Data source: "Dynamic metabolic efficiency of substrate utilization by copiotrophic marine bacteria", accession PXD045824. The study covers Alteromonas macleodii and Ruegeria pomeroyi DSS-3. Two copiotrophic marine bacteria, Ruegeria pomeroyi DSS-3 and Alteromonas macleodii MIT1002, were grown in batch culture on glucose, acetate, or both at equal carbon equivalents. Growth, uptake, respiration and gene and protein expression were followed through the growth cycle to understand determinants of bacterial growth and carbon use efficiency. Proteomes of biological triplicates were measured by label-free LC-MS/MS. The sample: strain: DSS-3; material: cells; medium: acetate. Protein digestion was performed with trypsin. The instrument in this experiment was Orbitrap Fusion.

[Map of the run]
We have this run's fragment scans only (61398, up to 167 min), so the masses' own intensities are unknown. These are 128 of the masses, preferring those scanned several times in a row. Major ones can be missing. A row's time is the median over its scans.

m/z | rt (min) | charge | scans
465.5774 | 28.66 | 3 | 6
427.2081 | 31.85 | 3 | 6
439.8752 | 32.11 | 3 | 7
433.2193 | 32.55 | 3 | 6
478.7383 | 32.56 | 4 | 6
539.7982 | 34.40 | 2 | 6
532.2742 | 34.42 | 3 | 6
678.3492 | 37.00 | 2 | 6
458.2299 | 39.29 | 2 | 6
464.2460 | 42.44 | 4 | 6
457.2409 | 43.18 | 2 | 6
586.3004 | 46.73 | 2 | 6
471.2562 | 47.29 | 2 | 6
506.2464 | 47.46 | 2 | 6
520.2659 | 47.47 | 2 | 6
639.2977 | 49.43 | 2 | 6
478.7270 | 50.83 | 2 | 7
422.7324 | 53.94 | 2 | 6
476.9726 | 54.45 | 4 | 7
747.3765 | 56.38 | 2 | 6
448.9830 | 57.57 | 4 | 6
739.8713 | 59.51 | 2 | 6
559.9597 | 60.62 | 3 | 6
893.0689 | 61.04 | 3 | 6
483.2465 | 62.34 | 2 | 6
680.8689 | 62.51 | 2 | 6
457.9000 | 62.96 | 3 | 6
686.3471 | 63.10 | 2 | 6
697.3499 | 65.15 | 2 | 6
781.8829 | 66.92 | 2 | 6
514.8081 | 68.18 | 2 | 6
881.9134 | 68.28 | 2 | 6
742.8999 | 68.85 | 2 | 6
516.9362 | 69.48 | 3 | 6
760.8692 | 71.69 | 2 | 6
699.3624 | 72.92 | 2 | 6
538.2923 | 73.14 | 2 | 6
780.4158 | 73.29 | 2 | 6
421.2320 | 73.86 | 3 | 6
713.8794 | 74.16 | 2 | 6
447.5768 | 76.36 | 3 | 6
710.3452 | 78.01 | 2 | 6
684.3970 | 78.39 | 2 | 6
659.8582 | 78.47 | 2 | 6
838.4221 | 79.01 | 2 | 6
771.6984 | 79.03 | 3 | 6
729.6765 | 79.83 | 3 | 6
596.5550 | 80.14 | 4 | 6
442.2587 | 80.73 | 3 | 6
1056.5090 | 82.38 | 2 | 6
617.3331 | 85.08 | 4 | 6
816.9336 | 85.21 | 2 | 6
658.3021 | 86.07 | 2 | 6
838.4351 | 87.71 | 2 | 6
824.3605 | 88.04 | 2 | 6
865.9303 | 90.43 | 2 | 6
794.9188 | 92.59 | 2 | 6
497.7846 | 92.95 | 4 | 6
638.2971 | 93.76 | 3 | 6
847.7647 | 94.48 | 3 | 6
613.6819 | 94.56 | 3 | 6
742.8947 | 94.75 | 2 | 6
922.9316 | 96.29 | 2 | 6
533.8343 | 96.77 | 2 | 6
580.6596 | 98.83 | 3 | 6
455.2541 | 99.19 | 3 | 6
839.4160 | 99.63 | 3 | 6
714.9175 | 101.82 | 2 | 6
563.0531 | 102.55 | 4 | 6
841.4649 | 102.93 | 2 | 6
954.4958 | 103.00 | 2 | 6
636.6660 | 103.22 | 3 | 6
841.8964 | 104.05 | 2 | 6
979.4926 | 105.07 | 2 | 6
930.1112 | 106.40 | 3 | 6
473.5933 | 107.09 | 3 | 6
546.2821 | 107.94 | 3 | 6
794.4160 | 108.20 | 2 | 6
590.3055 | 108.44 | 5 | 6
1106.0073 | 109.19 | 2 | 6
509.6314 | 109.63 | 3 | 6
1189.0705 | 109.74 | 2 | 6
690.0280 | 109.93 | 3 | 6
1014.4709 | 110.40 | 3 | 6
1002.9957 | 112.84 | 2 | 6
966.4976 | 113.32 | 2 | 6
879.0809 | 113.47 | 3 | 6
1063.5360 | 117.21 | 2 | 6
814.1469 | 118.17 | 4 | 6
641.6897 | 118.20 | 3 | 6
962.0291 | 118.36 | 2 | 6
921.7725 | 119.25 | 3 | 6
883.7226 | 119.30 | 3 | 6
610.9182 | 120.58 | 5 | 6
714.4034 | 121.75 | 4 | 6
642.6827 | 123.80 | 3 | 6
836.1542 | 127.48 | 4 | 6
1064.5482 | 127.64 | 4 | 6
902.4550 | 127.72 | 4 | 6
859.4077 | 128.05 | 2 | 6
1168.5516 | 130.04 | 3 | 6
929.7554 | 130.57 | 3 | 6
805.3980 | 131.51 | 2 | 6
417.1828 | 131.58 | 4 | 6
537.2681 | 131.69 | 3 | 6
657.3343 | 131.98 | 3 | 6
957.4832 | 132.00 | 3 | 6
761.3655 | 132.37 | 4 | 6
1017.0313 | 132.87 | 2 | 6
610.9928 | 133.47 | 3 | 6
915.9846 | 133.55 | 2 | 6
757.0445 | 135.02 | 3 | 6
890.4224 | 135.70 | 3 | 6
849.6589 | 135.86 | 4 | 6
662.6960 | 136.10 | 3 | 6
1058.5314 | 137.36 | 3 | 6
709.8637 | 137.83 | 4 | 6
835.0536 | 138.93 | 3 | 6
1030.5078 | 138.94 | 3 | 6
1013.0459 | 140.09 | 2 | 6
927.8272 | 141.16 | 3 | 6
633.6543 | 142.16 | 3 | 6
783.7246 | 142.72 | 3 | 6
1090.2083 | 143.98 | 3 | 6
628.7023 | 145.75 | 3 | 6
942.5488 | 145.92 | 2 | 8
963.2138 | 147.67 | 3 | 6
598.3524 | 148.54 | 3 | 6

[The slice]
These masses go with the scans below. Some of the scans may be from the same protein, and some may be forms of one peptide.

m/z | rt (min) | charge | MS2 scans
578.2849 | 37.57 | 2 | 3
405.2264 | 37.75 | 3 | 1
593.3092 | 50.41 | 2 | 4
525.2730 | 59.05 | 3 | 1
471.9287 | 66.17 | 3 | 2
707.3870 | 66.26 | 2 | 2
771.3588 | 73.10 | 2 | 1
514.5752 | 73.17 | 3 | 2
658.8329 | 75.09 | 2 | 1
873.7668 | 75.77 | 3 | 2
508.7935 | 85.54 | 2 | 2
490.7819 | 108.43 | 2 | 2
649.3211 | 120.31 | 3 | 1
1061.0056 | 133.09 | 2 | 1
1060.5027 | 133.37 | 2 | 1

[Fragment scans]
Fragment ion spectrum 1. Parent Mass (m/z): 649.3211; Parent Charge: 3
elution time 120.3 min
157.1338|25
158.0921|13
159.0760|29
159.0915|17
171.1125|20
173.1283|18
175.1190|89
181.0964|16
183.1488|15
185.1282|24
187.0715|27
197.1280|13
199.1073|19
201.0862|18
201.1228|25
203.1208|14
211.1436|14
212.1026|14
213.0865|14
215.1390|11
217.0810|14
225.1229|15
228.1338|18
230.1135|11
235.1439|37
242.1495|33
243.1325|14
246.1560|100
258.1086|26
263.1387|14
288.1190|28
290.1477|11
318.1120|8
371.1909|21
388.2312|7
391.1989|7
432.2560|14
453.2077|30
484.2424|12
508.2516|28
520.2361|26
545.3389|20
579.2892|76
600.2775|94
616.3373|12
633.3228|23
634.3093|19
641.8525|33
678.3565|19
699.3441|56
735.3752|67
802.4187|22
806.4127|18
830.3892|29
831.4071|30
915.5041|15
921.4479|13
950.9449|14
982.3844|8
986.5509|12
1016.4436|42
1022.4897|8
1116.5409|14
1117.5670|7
Peaks accounted for: 175.1190 -> y_1 +R; 290.1477 -> y_2 +D; 453.2077 -> y_3 +Y; 600.2775 -> y_4 +F; 699.3441 -> y_5 +V; 830.3892 -> y_6 +M; 1016.4436 -> y_8 +GE; 263.1387 -> b_2 +YV; 391.1989 -> b_3 +Q; 520.2361 -> b_4 +E; 633.3228 -> b_5 +L; 1116.5409 -> b_10; 158.0921 -> y_1-NH3; 235.1439 -> a_2; 318.1120 -> internal-GEM; 371.1909 -> internal-QEL; 484.2424 -> internal-PTVGE
Rank 1: YVQELPTVGEMVFYDR (strong)
From: NDP-polyphosphate phosphotransferase 2 (ppk2, Q5LU04)
Likely co-fragmented peptide: LQFDMSAETDAGVAFDAR, 3+, precursor 648.63. Ions: 242.1495 -> b_2; 246.1560 -> y_2; 508.2516 -> y_4; 579.2892 -> y_5; 678.3565 -> y_6; 735.3752 -> y_7; 806.4127 -> y_8; 1022.4897 -> y_10

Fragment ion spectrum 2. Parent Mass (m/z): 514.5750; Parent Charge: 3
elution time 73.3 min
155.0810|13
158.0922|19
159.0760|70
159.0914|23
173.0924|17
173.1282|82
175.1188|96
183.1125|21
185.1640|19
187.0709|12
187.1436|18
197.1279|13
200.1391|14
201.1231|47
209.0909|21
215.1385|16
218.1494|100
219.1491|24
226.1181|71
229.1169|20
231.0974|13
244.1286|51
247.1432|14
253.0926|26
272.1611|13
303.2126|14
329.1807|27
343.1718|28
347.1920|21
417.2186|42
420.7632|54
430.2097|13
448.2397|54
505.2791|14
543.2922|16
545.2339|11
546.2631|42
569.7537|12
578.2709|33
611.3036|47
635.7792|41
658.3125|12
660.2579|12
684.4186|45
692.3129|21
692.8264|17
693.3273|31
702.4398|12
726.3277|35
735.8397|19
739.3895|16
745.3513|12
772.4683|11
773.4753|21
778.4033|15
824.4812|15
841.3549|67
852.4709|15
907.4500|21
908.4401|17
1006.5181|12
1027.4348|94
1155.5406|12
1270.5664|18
Peaks accounted for: 218.1494 -> y_2 +AK; 347.1920 -> y_3 +E; 448.2397 -> y_4 +T; 611.3036 -> y_5 +Y; 726.3277 -> y_6 +D; 841.3549 -> y_7 +D; 1027.4348 -> y_8 +W; 1155.5406 -> y_9 +K; 578.2709 -> y_9++; 1270.5664 -> y_10 +D; 635.7792 -> y_10++; 735.8397 -> y_12++ +SL; 159.0760 -> b_2 +AS; 272.1611 -> b_3 +L; 200.1391 -> y_2-H2O; 201.1231 -> y_2-NH3; 329.1807 -> y_3-H2O; 569.7537 -> y_9-NH3++; 229.1169 -> internal-LD; 231.0974 -> internal-TE; 244.1286 -> internal-DK; 430.2097 -> internal-DKW; 543.2922 -> internal-LDKW; 545.2339 -> internal-DKWD; 159.0914 -> imm. W
Rank 1: ASLDKWDDYTEAK (very strong)
From: NDP-polyphosphate phosphotransferase 2 (ppk2, Q5LU04)

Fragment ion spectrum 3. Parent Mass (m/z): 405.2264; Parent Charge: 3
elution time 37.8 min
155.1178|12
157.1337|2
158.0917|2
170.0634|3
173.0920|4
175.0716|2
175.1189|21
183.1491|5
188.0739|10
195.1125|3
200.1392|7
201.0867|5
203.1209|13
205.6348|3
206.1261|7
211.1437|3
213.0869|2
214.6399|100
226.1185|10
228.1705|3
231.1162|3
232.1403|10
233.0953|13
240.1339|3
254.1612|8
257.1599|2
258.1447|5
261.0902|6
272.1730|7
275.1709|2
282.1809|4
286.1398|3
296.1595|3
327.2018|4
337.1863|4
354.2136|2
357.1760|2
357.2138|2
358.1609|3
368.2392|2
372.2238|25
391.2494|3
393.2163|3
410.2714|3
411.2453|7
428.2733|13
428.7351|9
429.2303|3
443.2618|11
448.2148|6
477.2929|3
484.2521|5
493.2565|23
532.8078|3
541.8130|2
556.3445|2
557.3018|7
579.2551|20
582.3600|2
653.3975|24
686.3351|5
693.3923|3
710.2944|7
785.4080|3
Peaks accounted for: 275.1709 -> y_2 +QK; 372.2238 -> y_3 +P; 443.2618 -> y_4 +A; 556.3445 -> y_5 +I; 653.3975 -> y_6 +P; 327.2018 -> y_6++; 391.2494 -> y_7++ +K; 477.2929 -> y_9++ +TA; 541.8130 -> y_10++ +E; 261.0902 -> b_2 +ME; 257.1599 -> y_2-H2O; 258.1447 -> y_2-NH3; 354.2136 -> y_3-H2O; 532.8078 -> y_10-H2O++; 233.0953 -> a_2; 282.1809 -> internal-PIA
Rank 1: METAKPIAPQK (very strong)
From: NDP-polyphosphate phosphotransferase 2 (ppk2, Q5LU04)

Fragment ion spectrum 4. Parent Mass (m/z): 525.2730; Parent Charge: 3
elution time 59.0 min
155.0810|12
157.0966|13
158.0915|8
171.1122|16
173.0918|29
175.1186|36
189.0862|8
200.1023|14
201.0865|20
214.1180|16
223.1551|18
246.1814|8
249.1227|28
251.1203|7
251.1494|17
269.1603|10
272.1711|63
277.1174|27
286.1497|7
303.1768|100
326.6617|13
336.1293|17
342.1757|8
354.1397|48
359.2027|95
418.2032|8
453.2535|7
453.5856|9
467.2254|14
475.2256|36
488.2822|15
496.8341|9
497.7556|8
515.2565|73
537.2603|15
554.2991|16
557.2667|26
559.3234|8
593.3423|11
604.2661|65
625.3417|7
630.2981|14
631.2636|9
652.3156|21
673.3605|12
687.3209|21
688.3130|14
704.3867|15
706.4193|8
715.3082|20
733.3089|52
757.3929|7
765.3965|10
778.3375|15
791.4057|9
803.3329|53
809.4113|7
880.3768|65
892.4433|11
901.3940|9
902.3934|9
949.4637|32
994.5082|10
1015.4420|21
Peaks accounted for: 175.1186 -> y_1 +R; 303.1768 -> y_2 +Q; 418.2032 -> y_3 +D; 515.2565 -> y_4 +P; 652.3156 -> y_5 +H; 326.6617 -> y_5++; 765.3965 -> y_6 +L; 994.5082 -> y_9 +GTA; 497.7556 -> y_9++; 554.2991 -> y_10++ +L; 354.1397 -> b_3 +SEH; 467.2254 -> b_4 +I; 809.4113 -> b_8; 158.0915 -> y_1-NH3; 286.1497 -> y_2-NH3; 336.1293 -> b_3-H2O; 791.4057 -> b_8-H2O; 189.0862 -> a_2
Rank 1: SEHILGTALHPDQR (very strong)
From: NDP-polyphosphate phosphotransferase 2 (ppk2, Q5LU04)
Likely co-fragmented peptide: GIFEEGNER, 2+, precursor 525.75. Ions: 171.1122 -> b_2; 475.2256 -> y_4; 604.2661 -> y_5; 733.3089 -> y_6; 880.3768 -> y_7

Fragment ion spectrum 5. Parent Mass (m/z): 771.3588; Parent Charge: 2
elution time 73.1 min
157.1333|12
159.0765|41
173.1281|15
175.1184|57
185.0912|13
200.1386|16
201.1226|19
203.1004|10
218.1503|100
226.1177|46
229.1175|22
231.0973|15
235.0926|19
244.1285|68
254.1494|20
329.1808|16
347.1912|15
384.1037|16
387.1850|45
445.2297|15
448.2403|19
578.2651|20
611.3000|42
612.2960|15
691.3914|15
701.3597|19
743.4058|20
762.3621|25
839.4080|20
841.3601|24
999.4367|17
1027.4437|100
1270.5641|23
The same neutral mass as scan 2, in a different charge state and at about the same time. Shared peaks include that scan's y_2, y_3, y_4, y_5, y_7, y_8, y_9++ and y_10.
Peaks accounted for: 218.1503 -> y_2 +AK; 347.1912 -> y_3 +E; 448.2403 -> y_4 +T; 611.3000 -> y_5 +Y; 841.3601 -> y_7 +DD; 1027.4437 -> y_8 +W; 578.2651 -> y_9++ +K; 1270.5641 -> y_10 +D; 159.0765 -> b_2 +AS; 387.1850 -> b_4 +LD; 701.3597 -> b_6 +KW; 200.1386 -> y_2-H2O; 201.1226 -> y_2-NH3; 329.1808 -> y_3-H2O; 254.1494 -> b_3-H2O; 762.3621 -> prec-H2O++; 229.1175 -> internal-LD; 231.0973 -> internal-TE; 244.1285 -> internal-DK
Rank 1: ASLDKWDDYTEAK (very strong)
From: NDP-polyphosphate phosphotransferase 2 (ppk2, Q5LU04)

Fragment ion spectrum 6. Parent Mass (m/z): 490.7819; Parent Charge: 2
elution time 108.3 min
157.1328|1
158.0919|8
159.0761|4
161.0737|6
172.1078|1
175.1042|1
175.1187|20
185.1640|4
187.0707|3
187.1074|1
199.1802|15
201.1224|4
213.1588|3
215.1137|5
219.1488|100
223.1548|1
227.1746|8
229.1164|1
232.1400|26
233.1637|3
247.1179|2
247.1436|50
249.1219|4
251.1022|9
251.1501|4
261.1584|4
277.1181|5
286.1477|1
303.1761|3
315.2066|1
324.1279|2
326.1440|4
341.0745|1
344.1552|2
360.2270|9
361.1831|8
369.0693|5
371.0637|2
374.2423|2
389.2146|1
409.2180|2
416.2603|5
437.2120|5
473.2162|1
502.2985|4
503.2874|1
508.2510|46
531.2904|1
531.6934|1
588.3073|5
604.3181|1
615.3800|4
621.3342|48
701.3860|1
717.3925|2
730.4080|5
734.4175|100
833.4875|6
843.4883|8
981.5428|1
Peaks accounted for: 175.1187 -> y_1 +R; 232.1400 -> y_2 +G; 361.1831 -> y_3 +E; 508.2510 -> y_4 +F; 621.3342 -> y_5 +L; 734.4175 -> y_6 +L; 833.4875 -> y_7 +V; 247.1436 -> b_2 +FV; 360.2270 -> b_3 +L; 158.0919 -> y_1-NH3; 215.1137 -> y_2-NH3; 344.1552 -> y_3-NH3; 717.3925 -> y_6-NH3; 219.1488 -> a_2; 159.0761 -> internal-EG-CO; 185.1640 -> internal-VL-CO; 187.0707 -> internal-EG; 199.1802 -> internal-LL-CO; 213.1588 -> internal-VL; 227.1746 -> internal-LL; 233.1637 -> internal-LF-CO; 249.1219 -> internal-FE-CO; 261.1584 -> internal-LF; 277.1181 -> internal-FE; 374.2423 -> internal-LLF; 503.2874 -> internal-LLFE
Rank 1: FVLLFEGR (very strong)
From: NDP-polyphosphate phosphotransferase 2 (ppk2, Q5LU04)
Likely co-fragmented peptide: GMGELHLDILVDR, 3+, precursor 489.93. Ions: 389.2146 -> y_3; 502.2985 -> y_4; 615.3800 -> y_5; 730.4080 -> y_6; 843.4883 -> y_7

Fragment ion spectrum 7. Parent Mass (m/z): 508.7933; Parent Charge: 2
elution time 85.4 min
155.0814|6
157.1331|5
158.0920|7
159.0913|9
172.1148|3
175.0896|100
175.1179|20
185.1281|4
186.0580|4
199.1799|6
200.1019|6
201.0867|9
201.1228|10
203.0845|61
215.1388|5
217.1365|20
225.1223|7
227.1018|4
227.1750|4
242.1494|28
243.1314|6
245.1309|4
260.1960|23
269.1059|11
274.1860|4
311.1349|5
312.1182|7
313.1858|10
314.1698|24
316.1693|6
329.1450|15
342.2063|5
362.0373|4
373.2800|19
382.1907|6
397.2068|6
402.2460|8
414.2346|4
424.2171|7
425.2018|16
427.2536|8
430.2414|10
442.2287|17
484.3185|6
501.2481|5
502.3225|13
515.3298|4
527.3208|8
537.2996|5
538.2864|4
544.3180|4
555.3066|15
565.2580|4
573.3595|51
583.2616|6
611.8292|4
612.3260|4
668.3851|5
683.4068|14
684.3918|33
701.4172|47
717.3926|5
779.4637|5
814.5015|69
Peaks accounted for: 260.1960 -> y_2 +LK; 373.2800 -> y_3 +L; 502.3225 -> y_4 +E; 573.3595 -> y_5 +A; 701.4172 -> y_6 +Q; 814.5015 -> y_7 +L; 203.0845 -> b_2 +AM; 316.1693 -> b_3 +L; 683.4068 -> y_6-H2O; 684.3918 -> y_6-NH3; 342.2063 -> y_6-H2O++; 175.0896 -> a_2; 199.1799 -> internal-LL-CO; 200.1019 -> internal-QA; 201.0867 -> internal-AE; 215.1388 -> internal-EL-CO; 217.1365 -> internal-ML-CO; 225.1223 -> internal-EL-H2O; 227.1750 -> internal-LL; 242.1494 -> internal-LQ; 243.1314 -> internal-EL; 245.1309 -> internal-ML; 311.1349 -> internal-QAE-H2O; 313.1858 -> internal-LQA; 314.1698 -> internal-AEL; 329.1450 -> internal-QAE; 427.2536 -> internal-AELL; 442.2287 -> internal-LQAE
Rank 1: AMLQAELLK (very strong)
From: NDP-polyphosphate phosphotransferase 2 (ppk2, Q5LU04)

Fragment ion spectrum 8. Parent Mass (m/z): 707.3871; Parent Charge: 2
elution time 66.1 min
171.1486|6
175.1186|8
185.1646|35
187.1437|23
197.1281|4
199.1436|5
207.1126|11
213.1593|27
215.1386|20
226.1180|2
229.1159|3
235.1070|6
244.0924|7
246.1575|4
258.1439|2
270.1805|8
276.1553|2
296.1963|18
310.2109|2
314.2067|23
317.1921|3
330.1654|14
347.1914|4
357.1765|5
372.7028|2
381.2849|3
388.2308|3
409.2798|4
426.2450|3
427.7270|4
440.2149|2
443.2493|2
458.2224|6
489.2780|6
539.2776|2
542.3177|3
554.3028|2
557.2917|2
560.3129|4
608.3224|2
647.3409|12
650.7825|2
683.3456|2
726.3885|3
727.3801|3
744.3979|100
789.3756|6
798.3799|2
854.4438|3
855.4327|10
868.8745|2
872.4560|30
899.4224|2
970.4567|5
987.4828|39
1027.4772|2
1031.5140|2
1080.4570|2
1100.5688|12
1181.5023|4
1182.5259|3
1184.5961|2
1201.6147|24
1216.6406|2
Peaks accounted for: 175.1186 -> y_1 +R; 246.1575 -> y_2 +A; 317.1921 -> y_3 +A; 388.2308 -> y_4 +A; 489.2780 -> y_5 +T; 560.3129 -> y_6 +A; 647.3409 -> y_7 +S; 744.3979 -> y_8 +P; 372.7028 -> y_8++; 872.4560 -> y_9 +Q; 987.4828 -> y_10 +D; 1100.5688 -> y_11 +L; 1201.6147 -> y_12 +T; 213.1593 -> b_2 +VI; 314.2067 -> b_3 +T; 542.3177 -> b_5 +LD; 726.3885 -> y_8-H2O; 854.4438 -> y_9-H2O; 855.4327 -> y_9-NH3; 427.7270 -> y_9-H2O++; 970.4567 -> y_10-NH3; 1184.5961 -> y_12-NH3; 296.1963 -> b_3-H2O; 409.2798 -> b_4-H2O; 185.1646 -> a_2; 187.1437 -> internal-IT-CO; 197.1281 -> internal-IT-H2O; 215.1386 -> internal-IT; 226.1180 -> internal-QP; 229.1159 -> internal-LD; 244.0924 -> internal-DQ; 330.1654 -> internal-TLD; 357.1765 -> internal-LDQ; 443.2493 -> internal-ITLD; 458.2224 -> internal-TLDQ
Rank 1: VITLDQPSATAAAR (strong)
From: Sporulation related protein (SPO2925, Q5LPC3)

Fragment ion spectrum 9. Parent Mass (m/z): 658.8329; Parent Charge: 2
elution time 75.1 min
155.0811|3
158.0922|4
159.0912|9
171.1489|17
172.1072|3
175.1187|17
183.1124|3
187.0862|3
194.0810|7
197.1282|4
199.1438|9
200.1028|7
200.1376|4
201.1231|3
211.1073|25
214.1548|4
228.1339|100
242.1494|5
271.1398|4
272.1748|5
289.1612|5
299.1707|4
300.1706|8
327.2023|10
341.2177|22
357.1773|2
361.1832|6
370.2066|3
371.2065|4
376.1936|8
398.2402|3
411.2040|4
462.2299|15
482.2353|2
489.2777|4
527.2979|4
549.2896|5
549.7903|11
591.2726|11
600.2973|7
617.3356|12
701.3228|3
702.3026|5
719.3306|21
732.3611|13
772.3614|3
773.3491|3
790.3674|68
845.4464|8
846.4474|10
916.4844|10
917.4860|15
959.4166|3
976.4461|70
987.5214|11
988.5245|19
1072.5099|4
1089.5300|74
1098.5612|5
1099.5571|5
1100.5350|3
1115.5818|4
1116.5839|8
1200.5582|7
Peaks accounted for: 175.1187 -> y_1 +R; 361.1832 -> y_3 +GE; 462.2299 -> y_4 +T; 591.2726 -> y_5 +E; 719.3306 -> y_6 +Q; 790.3674 -> y_7 +A; 976.4461 -> y_8 +W; 1089.5300 -> y_9 +L; 228.1339 -> b_2 +VQ; 341.2177 -> b_3 +L; 527.2979 -> b_4 +W; 158.0922 -> y_1-NH3; 701.3228 -> y_6-H2O; 702.3026 -> y_6-NH3; 772.3614 -> y_7-H2O; 959.4166 -> y_8-NH3; 1072.5099 -> y_9-NH3; 1200.5582 -> y_10-NH3; 600.2973 -> y_10-H2O++; 211.1073 -> b_2-NH3; 200.1376 -> a_2; 172.1072 -> internal-AQ-CO; 200.1028 -> internal-AQ; 214.1548 -> internal-QL-CO; 242.1494 -> internal-QL; 272.1748 -> internal-LW-CO; 300.1706 -> internal-LW; 371.2065 -> internal-LWA; 159.0912 -> imm. W
Rank 1: VQLWAQETGER (very strong)
From: NDP-polyphosphate phosphotransferase 2 (ppk2, Q5LU04)
Likely co-fragmented peptide: VVQAALDQLSGGR, 2+, precursor 657.36. Ions: 199.1438 -> b_2; 289.1612 -> y_3; 327.2023 -> b_3; 376.1936 -> y_4; 398.2402 -> b_4; 489.2777 -> y_5; 617.3356 -> y_6; 732.3611 -> y_7; 845.4464 -> y_8; 916.4844 -> y_9; 987.5214 -> y_10; 1115.5818 -> y_11

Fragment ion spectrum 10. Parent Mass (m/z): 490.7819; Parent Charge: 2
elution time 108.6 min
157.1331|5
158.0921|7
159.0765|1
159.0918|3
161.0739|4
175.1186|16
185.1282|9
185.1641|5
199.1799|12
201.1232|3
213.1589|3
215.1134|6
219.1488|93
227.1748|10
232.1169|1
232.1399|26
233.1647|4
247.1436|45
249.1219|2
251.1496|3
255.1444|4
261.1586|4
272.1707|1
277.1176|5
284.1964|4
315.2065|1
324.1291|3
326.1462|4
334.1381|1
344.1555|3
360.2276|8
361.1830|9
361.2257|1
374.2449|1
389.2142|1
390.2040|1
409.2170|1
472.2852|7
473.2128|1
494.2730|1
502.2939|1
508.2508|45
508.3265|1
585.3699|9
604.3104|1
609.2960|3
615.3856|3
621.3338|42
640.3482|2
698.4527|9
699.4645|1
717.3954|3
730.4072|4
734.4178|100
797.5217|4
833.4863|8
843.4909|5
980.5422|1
Same precursor as scan 6 and at about the same time. Shared peaks include scan 6's b_3, y_1, y_2, y_3, y_4, y_5, y_6 and y_7.
Peaks accounted for: 175.1186 -> y_1 +R; 232.1399 -> y_2 +G; 361.1830 -> y_3 +E; 508.2508 -> y_4 +F; 621.3338 -> y_5 +L; 734.4178 -> y_6 +L; 833.4863 -> y_7 +V; 247.1436 -> b_2 +FV; 360.2276 -> b_3 +L; 158.0921 -> y_1-NH3; 215.1134 -> y_2-NH3; 344.1555 -> y_3-NH3; 604.3104 -> y_5-NH3; 717.3954 -> y_6-NH3; 219.1488 -> a_2; 185.1641 -> internal-VL-CO; 199.1799 -> internal-LL-CO; 213.1589 -> internal-VL; 227.1748 -> internal-LL; 233.1647 -> internal-LF-CO; 249.1219 -> internal-FE-CO; 261.1586 -> internal-LF; 277.1176 -> internal-FE; 334.1381 -> internal-FEG; 374.2449 -> internal-LLF; 390.2040 -> internal-LFE
Rank 1: FVLLFEGR (very strong)
From: NDP-polyphosphate phosphotransferase 2 (ppk2, Q5LU04)
Likely co-fragmented peptide: ALVLLSLPR, 2+, precursor 491.33. Ions: 185.1282 -> b_2; 272.1707 -> y_2; 284.1964 -> b_3; 472.2852 -> y_4; 585.3699 -> y_5; 698.4527 -> y_6; 797.5217 -> y_7

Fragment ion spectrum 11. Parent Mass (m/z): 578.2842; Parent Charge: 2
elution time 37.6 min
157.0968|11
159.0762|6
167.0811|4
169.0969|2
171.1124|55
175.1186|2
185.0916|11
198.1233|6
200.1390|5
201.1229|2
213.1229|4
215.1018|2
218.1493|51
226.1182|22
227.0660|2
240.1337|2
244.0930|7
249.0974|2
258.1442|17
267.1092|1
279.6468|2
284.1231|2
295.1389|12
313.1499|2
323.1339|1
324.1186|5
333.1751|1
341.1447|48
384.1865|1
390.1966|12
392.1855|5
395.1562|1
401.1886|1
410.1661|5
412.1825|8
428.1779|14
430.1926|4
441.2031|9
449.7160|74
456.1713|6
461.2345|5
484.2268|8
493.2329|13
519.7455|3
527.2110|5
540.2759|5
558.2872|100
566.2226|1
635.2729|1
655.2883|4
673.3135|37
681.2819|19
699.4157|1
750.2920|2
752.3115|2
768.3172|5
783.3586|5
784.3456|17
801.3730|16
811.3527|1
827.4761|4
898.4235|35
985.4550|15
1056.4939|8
Peaks accounted for: 218.1493 -> y_2 +AK; 333.1751 -> y_3 +D; 390.1966 -> y_4 +G; 461.2345 -> y_5 +A; 558.2872 -> y_6 +P; 279.6468 -> y_6++; 673.3135 -> y_7 +D; 801.3730 -> y_8 +Q; 401.1886 -> y_8++; 898.4235 -> y_9 +P; 449.7160 -> y_9++; 985.4550 -> y_10 +S; 493.2329 -> y_10++; 1056.4939 -> y_11 +A; 171.1124 -> b_2 +VA; 258.1442 -> b_3 +S; 200.1390 -> y_2-H2O; 201.1229 -> y_2-NH3; 540.2759 -> y_6-H2O; 783.3586 -> y_8-H2O; 784.3456 -> y_8-NH3; 392.1855 -> y_8-H2O++; 441.2031 -> y_9-NH3++; 484.2268 -> y_10-H2O++; 519.7455 -> y_11-H2O++; 240.1337 -> b_3-H2O; 157.0968 -> internal-SP-CO; 159.0762 -> internal-AS; 167.0811 -> internal-SP-H2O; 169.0969 -> internal-PA; 185.0916 -> internal-SP; 198.1233 -> internal-PQ-CO; 226.1182 -> internal-PQ; 244.0930 -> internal-QD; 284.1231 -> internal-DPA; 295.1389 -> internal-SPQ-H2O; 313.1499 -> internal-SPQ; 341.1447 -> internal-PQD; 384.1865 -> internal-ASPQ; 412.1825 -> internal-QDPA; 428.1779 -> internal-SPQD
Rank 1: VASPQDPAGDAK (very strong)
From: NDP-polyphosphate phosphotransferase 2 (ppk2, Q5LU04)

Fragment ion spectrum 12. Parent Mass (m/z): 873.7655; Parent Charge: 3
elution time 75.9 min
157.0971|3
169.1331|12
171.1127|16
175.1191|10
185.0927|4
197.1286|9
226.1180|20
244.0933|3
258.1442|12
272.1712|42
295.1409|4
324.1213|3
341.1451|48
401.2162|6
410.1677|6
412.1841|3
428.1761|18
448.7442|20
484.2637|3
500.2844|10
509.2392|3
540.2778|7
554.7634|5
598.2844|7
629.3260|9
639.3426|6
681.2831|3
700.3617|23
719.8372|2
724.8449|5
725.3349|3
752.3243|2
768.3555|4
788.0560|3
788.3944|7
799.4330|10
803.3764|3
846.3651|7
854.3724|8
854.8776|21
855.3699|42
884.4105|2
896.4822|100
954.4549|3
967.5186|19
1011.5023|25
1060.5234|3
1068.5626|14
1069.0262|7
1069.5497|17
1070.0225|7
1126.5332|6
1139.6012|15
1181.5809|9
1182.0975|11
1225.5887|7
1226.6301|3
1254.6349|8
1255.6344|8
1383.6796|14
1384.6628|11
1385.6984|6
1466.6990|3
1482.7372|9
Relative to scan 11, this peptide measures about 1463.72 Da heavier. Recurring here: that scan's b_2 and b_3. Moved by the same mass, divided by the ion's charge: that scan's y_6++ to 1011.5023 (y_20++ here), y_9++ to 1181.5809 (y_23++ here).
Peaks accounted for: 175.1191 -> y_1 +R; 272.1712 -> y_2 +P; 401.2162 -> y_3 +E; 500.2844 -> y_4 +V; 629.3260 -> y_5 +E; 700.3617 -> y_6 +A; 799.4330 -> y_7 +V; 896.4822 -> y_8 +P; 448.7442 -> y_8++; 967.5186 -> y_9 +A; 484.2637 -> y_9++; 1068.5626 -> y_10 +T; 1139.6012 -> y_11 +A; 1254.6349 -> y_12 +D; 1383.6796 -> y_13 +E; 1482.7372 -> y_14 +V; 1011.5023 -> y_20++; 1069.0262 -> y_21++ +D; 1181.5809 -> y_23++ +PQ; 788.0560 -> y_23+++; 171.1127 -> b_2 +VA; 258.1442 -> b_3 +S; 598.2844 -> b_6 +PQD; 1060.5234 -> b_22++; 954.4549 -> y_19-NH3++; 157.0971 -> internal-SP-CO; 169.1331 -> internal-PV-CO; 185.0927 -> internal-SP; 197.1286 -> internal-PV; 226.1180 -> internal-PQ; 244.0933 -> internal-QD; 341.1451 -> internal-PQD; 412.1841 -> internal-QDPA; 428.1761 -> internal-SPQD; 509.2392 -> internal-PQDPA; 540.2778 -> internal-PAGDAK; 788.3944 -> y_23+++ 13C; 1255.6344 -> y_12 13C
Rank 1: VASPQDPAGDAKVEDATAPVAEVEPR (very strong)
From: NDP-polyphosphate phosphotransferase 2 (ppk2, Q5LU04)

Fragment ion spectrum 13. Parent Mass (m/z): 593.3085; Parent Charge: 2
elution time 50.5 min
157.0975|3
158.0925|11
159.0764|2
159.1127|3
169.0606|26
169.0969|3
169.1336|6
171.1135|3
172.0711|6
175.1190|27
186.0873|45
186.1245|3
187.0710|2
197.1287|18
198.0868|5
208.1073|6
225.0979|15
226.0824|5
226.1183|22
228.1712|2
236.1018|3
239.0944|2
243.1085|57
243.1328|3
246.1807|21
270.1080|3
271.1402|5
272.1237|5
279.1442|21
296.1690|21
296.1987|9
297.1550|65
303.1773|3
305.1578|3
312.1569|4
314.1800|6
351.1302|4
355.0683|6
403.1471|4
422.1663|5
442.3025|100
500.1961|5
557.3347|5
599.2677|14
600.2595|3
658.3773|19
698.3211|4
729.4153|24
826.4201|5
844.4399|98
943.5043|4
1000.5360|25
Peaks accounted for: 246.1807 -> y_2 +VK; 442.3025 -> y_4 +PV; 557.3347 -> y_5 +D; 658.3773 -> y_6 +T; 729.4153 -> y_7 +A; 844.4399 -> y_8 +D; 943.5043 -> y_9 +V; 1000.5360 -> y_10 +G; 186.0873 -> b_2 +AN; 243.1085 -> b_3 +G; 228.1712 -> y_2-H2O; 169.0606 -> b_2-NH3; 225.0979 -> b_3-H2O; 226.0824 -> b_3-NH3; 158.0925 -> a_2; 157.0975 -> internal-GV; 159.0764 -> internal-DA-CO; 169.1336 -> internal-PV-CO; 172.0711 -> internal-NG; 187.0710 -> internal-DA; 197.1287 -> internal-PV; 271.1402 -> internal-NGV; 272.1237 -> internal-GVD; 296.1987 -> internal-PVV; 312.1569 -> internal-DPV; 403.1471 -> internal-DATD
Rank 1: ANGVDATDPVVK (very strong)
From: NDP-polyphosphate phosphotransferase 2 (ppk2, Q5LU04)

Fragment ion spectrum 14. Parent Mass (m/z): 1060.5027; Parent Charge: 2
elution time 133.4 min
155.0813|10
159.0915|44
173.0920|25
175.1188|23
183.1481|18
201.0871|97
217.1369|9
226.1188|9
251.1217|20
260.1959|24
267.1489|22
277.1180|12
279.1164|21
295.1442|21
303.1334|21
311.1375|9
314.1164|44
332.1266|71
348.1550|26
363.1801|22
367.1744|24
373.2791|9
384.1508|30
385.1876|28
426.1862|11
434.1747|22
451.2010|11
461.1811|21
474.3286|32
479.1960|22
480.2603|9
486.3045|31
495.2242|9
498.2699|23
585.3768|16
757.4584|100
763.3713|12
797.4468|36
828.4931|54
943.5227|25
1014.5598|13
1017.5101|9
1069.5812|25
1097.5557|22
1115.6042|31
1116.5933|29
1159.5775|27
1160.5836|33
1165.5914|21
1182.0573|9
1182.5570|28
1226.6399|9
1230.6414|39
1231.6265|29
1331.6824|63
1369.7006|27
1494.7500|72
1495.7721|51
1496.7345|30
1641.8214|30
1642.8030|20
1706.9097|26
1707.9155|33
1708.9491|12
Peaks accounted for: 260.1959 -> y_2 +IK; 373.2791 -> y_3 +I; 474.3286 -> y_4 +T; 757.4584 -> y_6 +PW; 828.4931 -> y_7 +A; 943.5227 -> y_8 +D; 1014.5598 -> y_9 +A; 1115.6042 -> y_10 +T; 1230.6414 -> y_11 +D; 1331.6824 -> y_12 +T; 1494.7500 -> y_13 +Y; 1641.8214 -> y_14 +F; 201.0871 -> b_2 +EA; 332.1266 -> b_3 +M; 479.1960 -> b_4 +F; 314.1164 -> b_3-H2O; 461.1811 -> b_4-H2O; 173.0920 -> a_2; 451.2010 -> a_4; 251.1217 -> internal-MF-CO; 267.1489 -> internal-FF-CO; 279.1164 -> internal-MF; 295.1442 -> internal-FF; 311.1375 -> internal-FY; 367.1744 -> internal-PWT-H2O; 385.1876 -> internal-PWT; 426.1862 -> internal-MFF; 498.2699 -> internal-PWTI; 159.0915 -> imm. W
Rank 1: EAMFFYTDTADAPWTIIK (very strong)
From: NDP-polyphosphate phosphotransferase 2 (ppk2, Q5LU04)

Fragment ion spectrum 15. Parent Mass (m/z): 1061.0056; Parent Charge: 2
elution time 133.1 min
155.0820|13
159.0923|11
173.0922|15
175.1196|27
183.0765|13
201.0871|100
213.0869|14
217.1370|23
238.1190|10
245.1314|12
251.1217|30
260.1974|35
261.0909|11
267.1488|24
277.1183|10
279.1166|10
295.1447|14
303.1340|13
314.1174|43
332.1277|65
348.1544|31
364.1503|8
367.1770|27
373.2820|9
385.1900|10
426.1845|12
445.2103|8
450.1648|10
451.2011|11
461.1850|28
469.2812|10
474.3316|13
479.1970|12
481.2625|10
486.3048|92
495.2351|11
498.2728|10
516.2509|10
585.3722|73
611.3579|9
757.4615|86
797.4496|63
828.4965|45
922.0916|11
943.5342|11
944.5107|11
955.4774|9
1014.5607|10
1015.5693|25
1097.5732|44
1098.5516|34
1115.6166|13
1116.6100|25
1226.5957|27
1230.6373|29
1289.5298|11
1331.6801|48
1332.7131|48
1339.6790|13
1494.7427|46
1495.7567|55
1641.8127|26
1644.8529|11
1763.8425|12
Peaks accounted for: 260.1974 -> y_2 +IK; 373.2820 -> y_3 +I; 474.3316 -> y_4 +T; 757.4615 -> y_6 +PW; 828.4965 -> y_7 +A; 943.5342 -> y_8 +D; 1014.5607 -> y_9 +A; 1115.6166 -> y_10 +T; 1230.6373 -> y_11 +D; 1331.6801 -> y_12 +T; 1494.7427 -> y_13 +Y; 1641.8127 -> y_14 +F; 201.0871 -> b_2 +EA; 332.1277 -> b_3 +M; 479.1970 -> b_4 +F; 183.0765 -> b_2-H2O; 314.1174 -> b_3-H2O; 461.1850 -> b_4-H2O; 173.0922 -> a_2; 451.2011 -> a_4; 251.1217 -> internal-MF-CO; 267.1488 -> internal-FF-CO; 279.1166 -> internal-MF; 295.1447 -> internal-FF; 367.1770 -> internal-PWT-H2O; 385.1900 -> internal-PWT; 426.1845 -> internal-MFF; 498.2728 -> internal-PWTI; 611.3579 -> internal-PWTII; 159.0923 -> imm. W; 1015.5693 -> y_9 13C; 1495.7567 -> y_13 13C
Rank 1: EAMFFYTDTADAPWTIIK picked at isotope +1 (very strong)
From: NDP-polyphosphate phosphotransferase 2 (ppk2, Q5LU04)

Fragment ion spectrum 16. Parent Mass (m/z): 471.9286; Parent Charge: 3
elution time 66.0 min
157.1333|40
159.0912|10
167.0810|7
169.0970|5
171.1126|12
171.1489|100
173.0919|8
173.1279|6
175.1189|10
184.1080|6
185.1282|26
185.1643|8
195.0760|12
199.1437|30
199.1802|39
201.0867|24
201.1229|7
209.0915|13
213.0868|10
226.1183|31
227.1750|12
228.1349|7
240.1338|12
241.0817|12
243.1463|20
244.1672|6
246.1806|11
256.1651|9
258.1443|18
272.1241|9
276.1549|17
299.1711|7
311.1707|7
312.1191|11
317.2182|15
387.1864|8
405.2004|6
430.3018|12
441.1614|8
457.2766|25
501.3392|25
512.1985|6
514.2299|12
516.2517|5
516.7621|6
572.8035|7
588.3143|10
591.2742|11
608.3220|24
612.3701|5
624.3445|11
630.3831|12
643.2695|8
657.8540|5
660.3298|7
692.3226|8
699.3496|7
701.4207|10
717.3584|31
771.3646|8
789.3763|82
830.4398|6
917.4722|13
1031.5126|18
Peaks accounted for: 276.1549 -> y_2 +EK; 405.2004 -> y_3 +E; 591.2742 -> y_4 +W; 692.3226 -> y_5 +T; 789.3763 -> y_6 +P; 917.4722 -> y_7 +K; 1031.5126 -> y_8 +N; 572.8035 -> y_9++ +L; 608.3220 -> y_10++ +A; 657.8540 -> y_11++ +V; 199.1437 -> b_2 +VV; 258.1443 -> y_2-H2O; 387.1864 -> y_3-H2O; 771.3646 -> y_6-H2O; 171.1489 -> a_2; 299.1711 -> internal-ALN; 514.2299 -> internal-PTWE; 643.2695 -> internal-PTWEE; 159.0912 -> imm. W
Rank 1: VVALNKPTWEEK (very strong)
From: NDP-polyphosphate phosphotransferase 2 (ppk2, Q5LU04)

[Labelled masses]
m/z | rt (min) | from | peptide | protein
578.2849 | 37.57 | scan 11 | VASPQDPAGDAK | ppk2
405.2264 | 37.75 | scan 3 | METAKPIAPQK | ppk2
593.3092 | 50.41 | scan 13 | ANGVDATDPVVK | ppk2
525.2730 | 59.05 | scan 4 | SEHILGTALHPDQR | ppk2
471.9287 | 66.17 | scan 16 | VVALNKPTWEEK | ppk2
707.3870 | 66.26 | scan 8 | VITLDQPSATAAAR | Sporulation related protein (Q5LPC3)
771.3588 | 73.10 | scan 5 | ASLDKWDDYTEAK | ppk2
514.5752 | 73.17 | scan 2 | ASLDKWDDYTEAK | ppk2
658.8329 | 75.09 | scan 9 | VQLWAQETGER | ppk2
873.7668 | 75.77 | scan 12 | VASPQDPAGDAKVEDATAPVAEVEPR | ppk2
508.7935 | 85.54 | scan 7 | AMLQAELLK | ppk2
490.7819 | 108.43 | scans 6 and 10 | FVLLFEGR | ppk2
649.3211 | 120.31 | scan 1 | YVQELPTVGEMVFYDR | ppk2
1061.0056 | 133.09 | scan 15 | EAMFFYTDTADAPWTIIK picked at isotope +1 | ppk2
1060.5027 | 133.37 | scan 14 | EAMFFYTDTADAPWTIIK | ppk2

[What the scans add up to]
- Scans 1, 2, 3, 4, 5, 6, 7, 9, 10, 11, 12, 13, 14, 15 and 16: 12 peptides of NDP-polyphosphate phosphotransferase 2 (ppk2, Q5LU04). These scans cover residues 1-11, 15-52, 90-117, 140-151, 159-174, 250-280 and 327-340 of its 344 residues.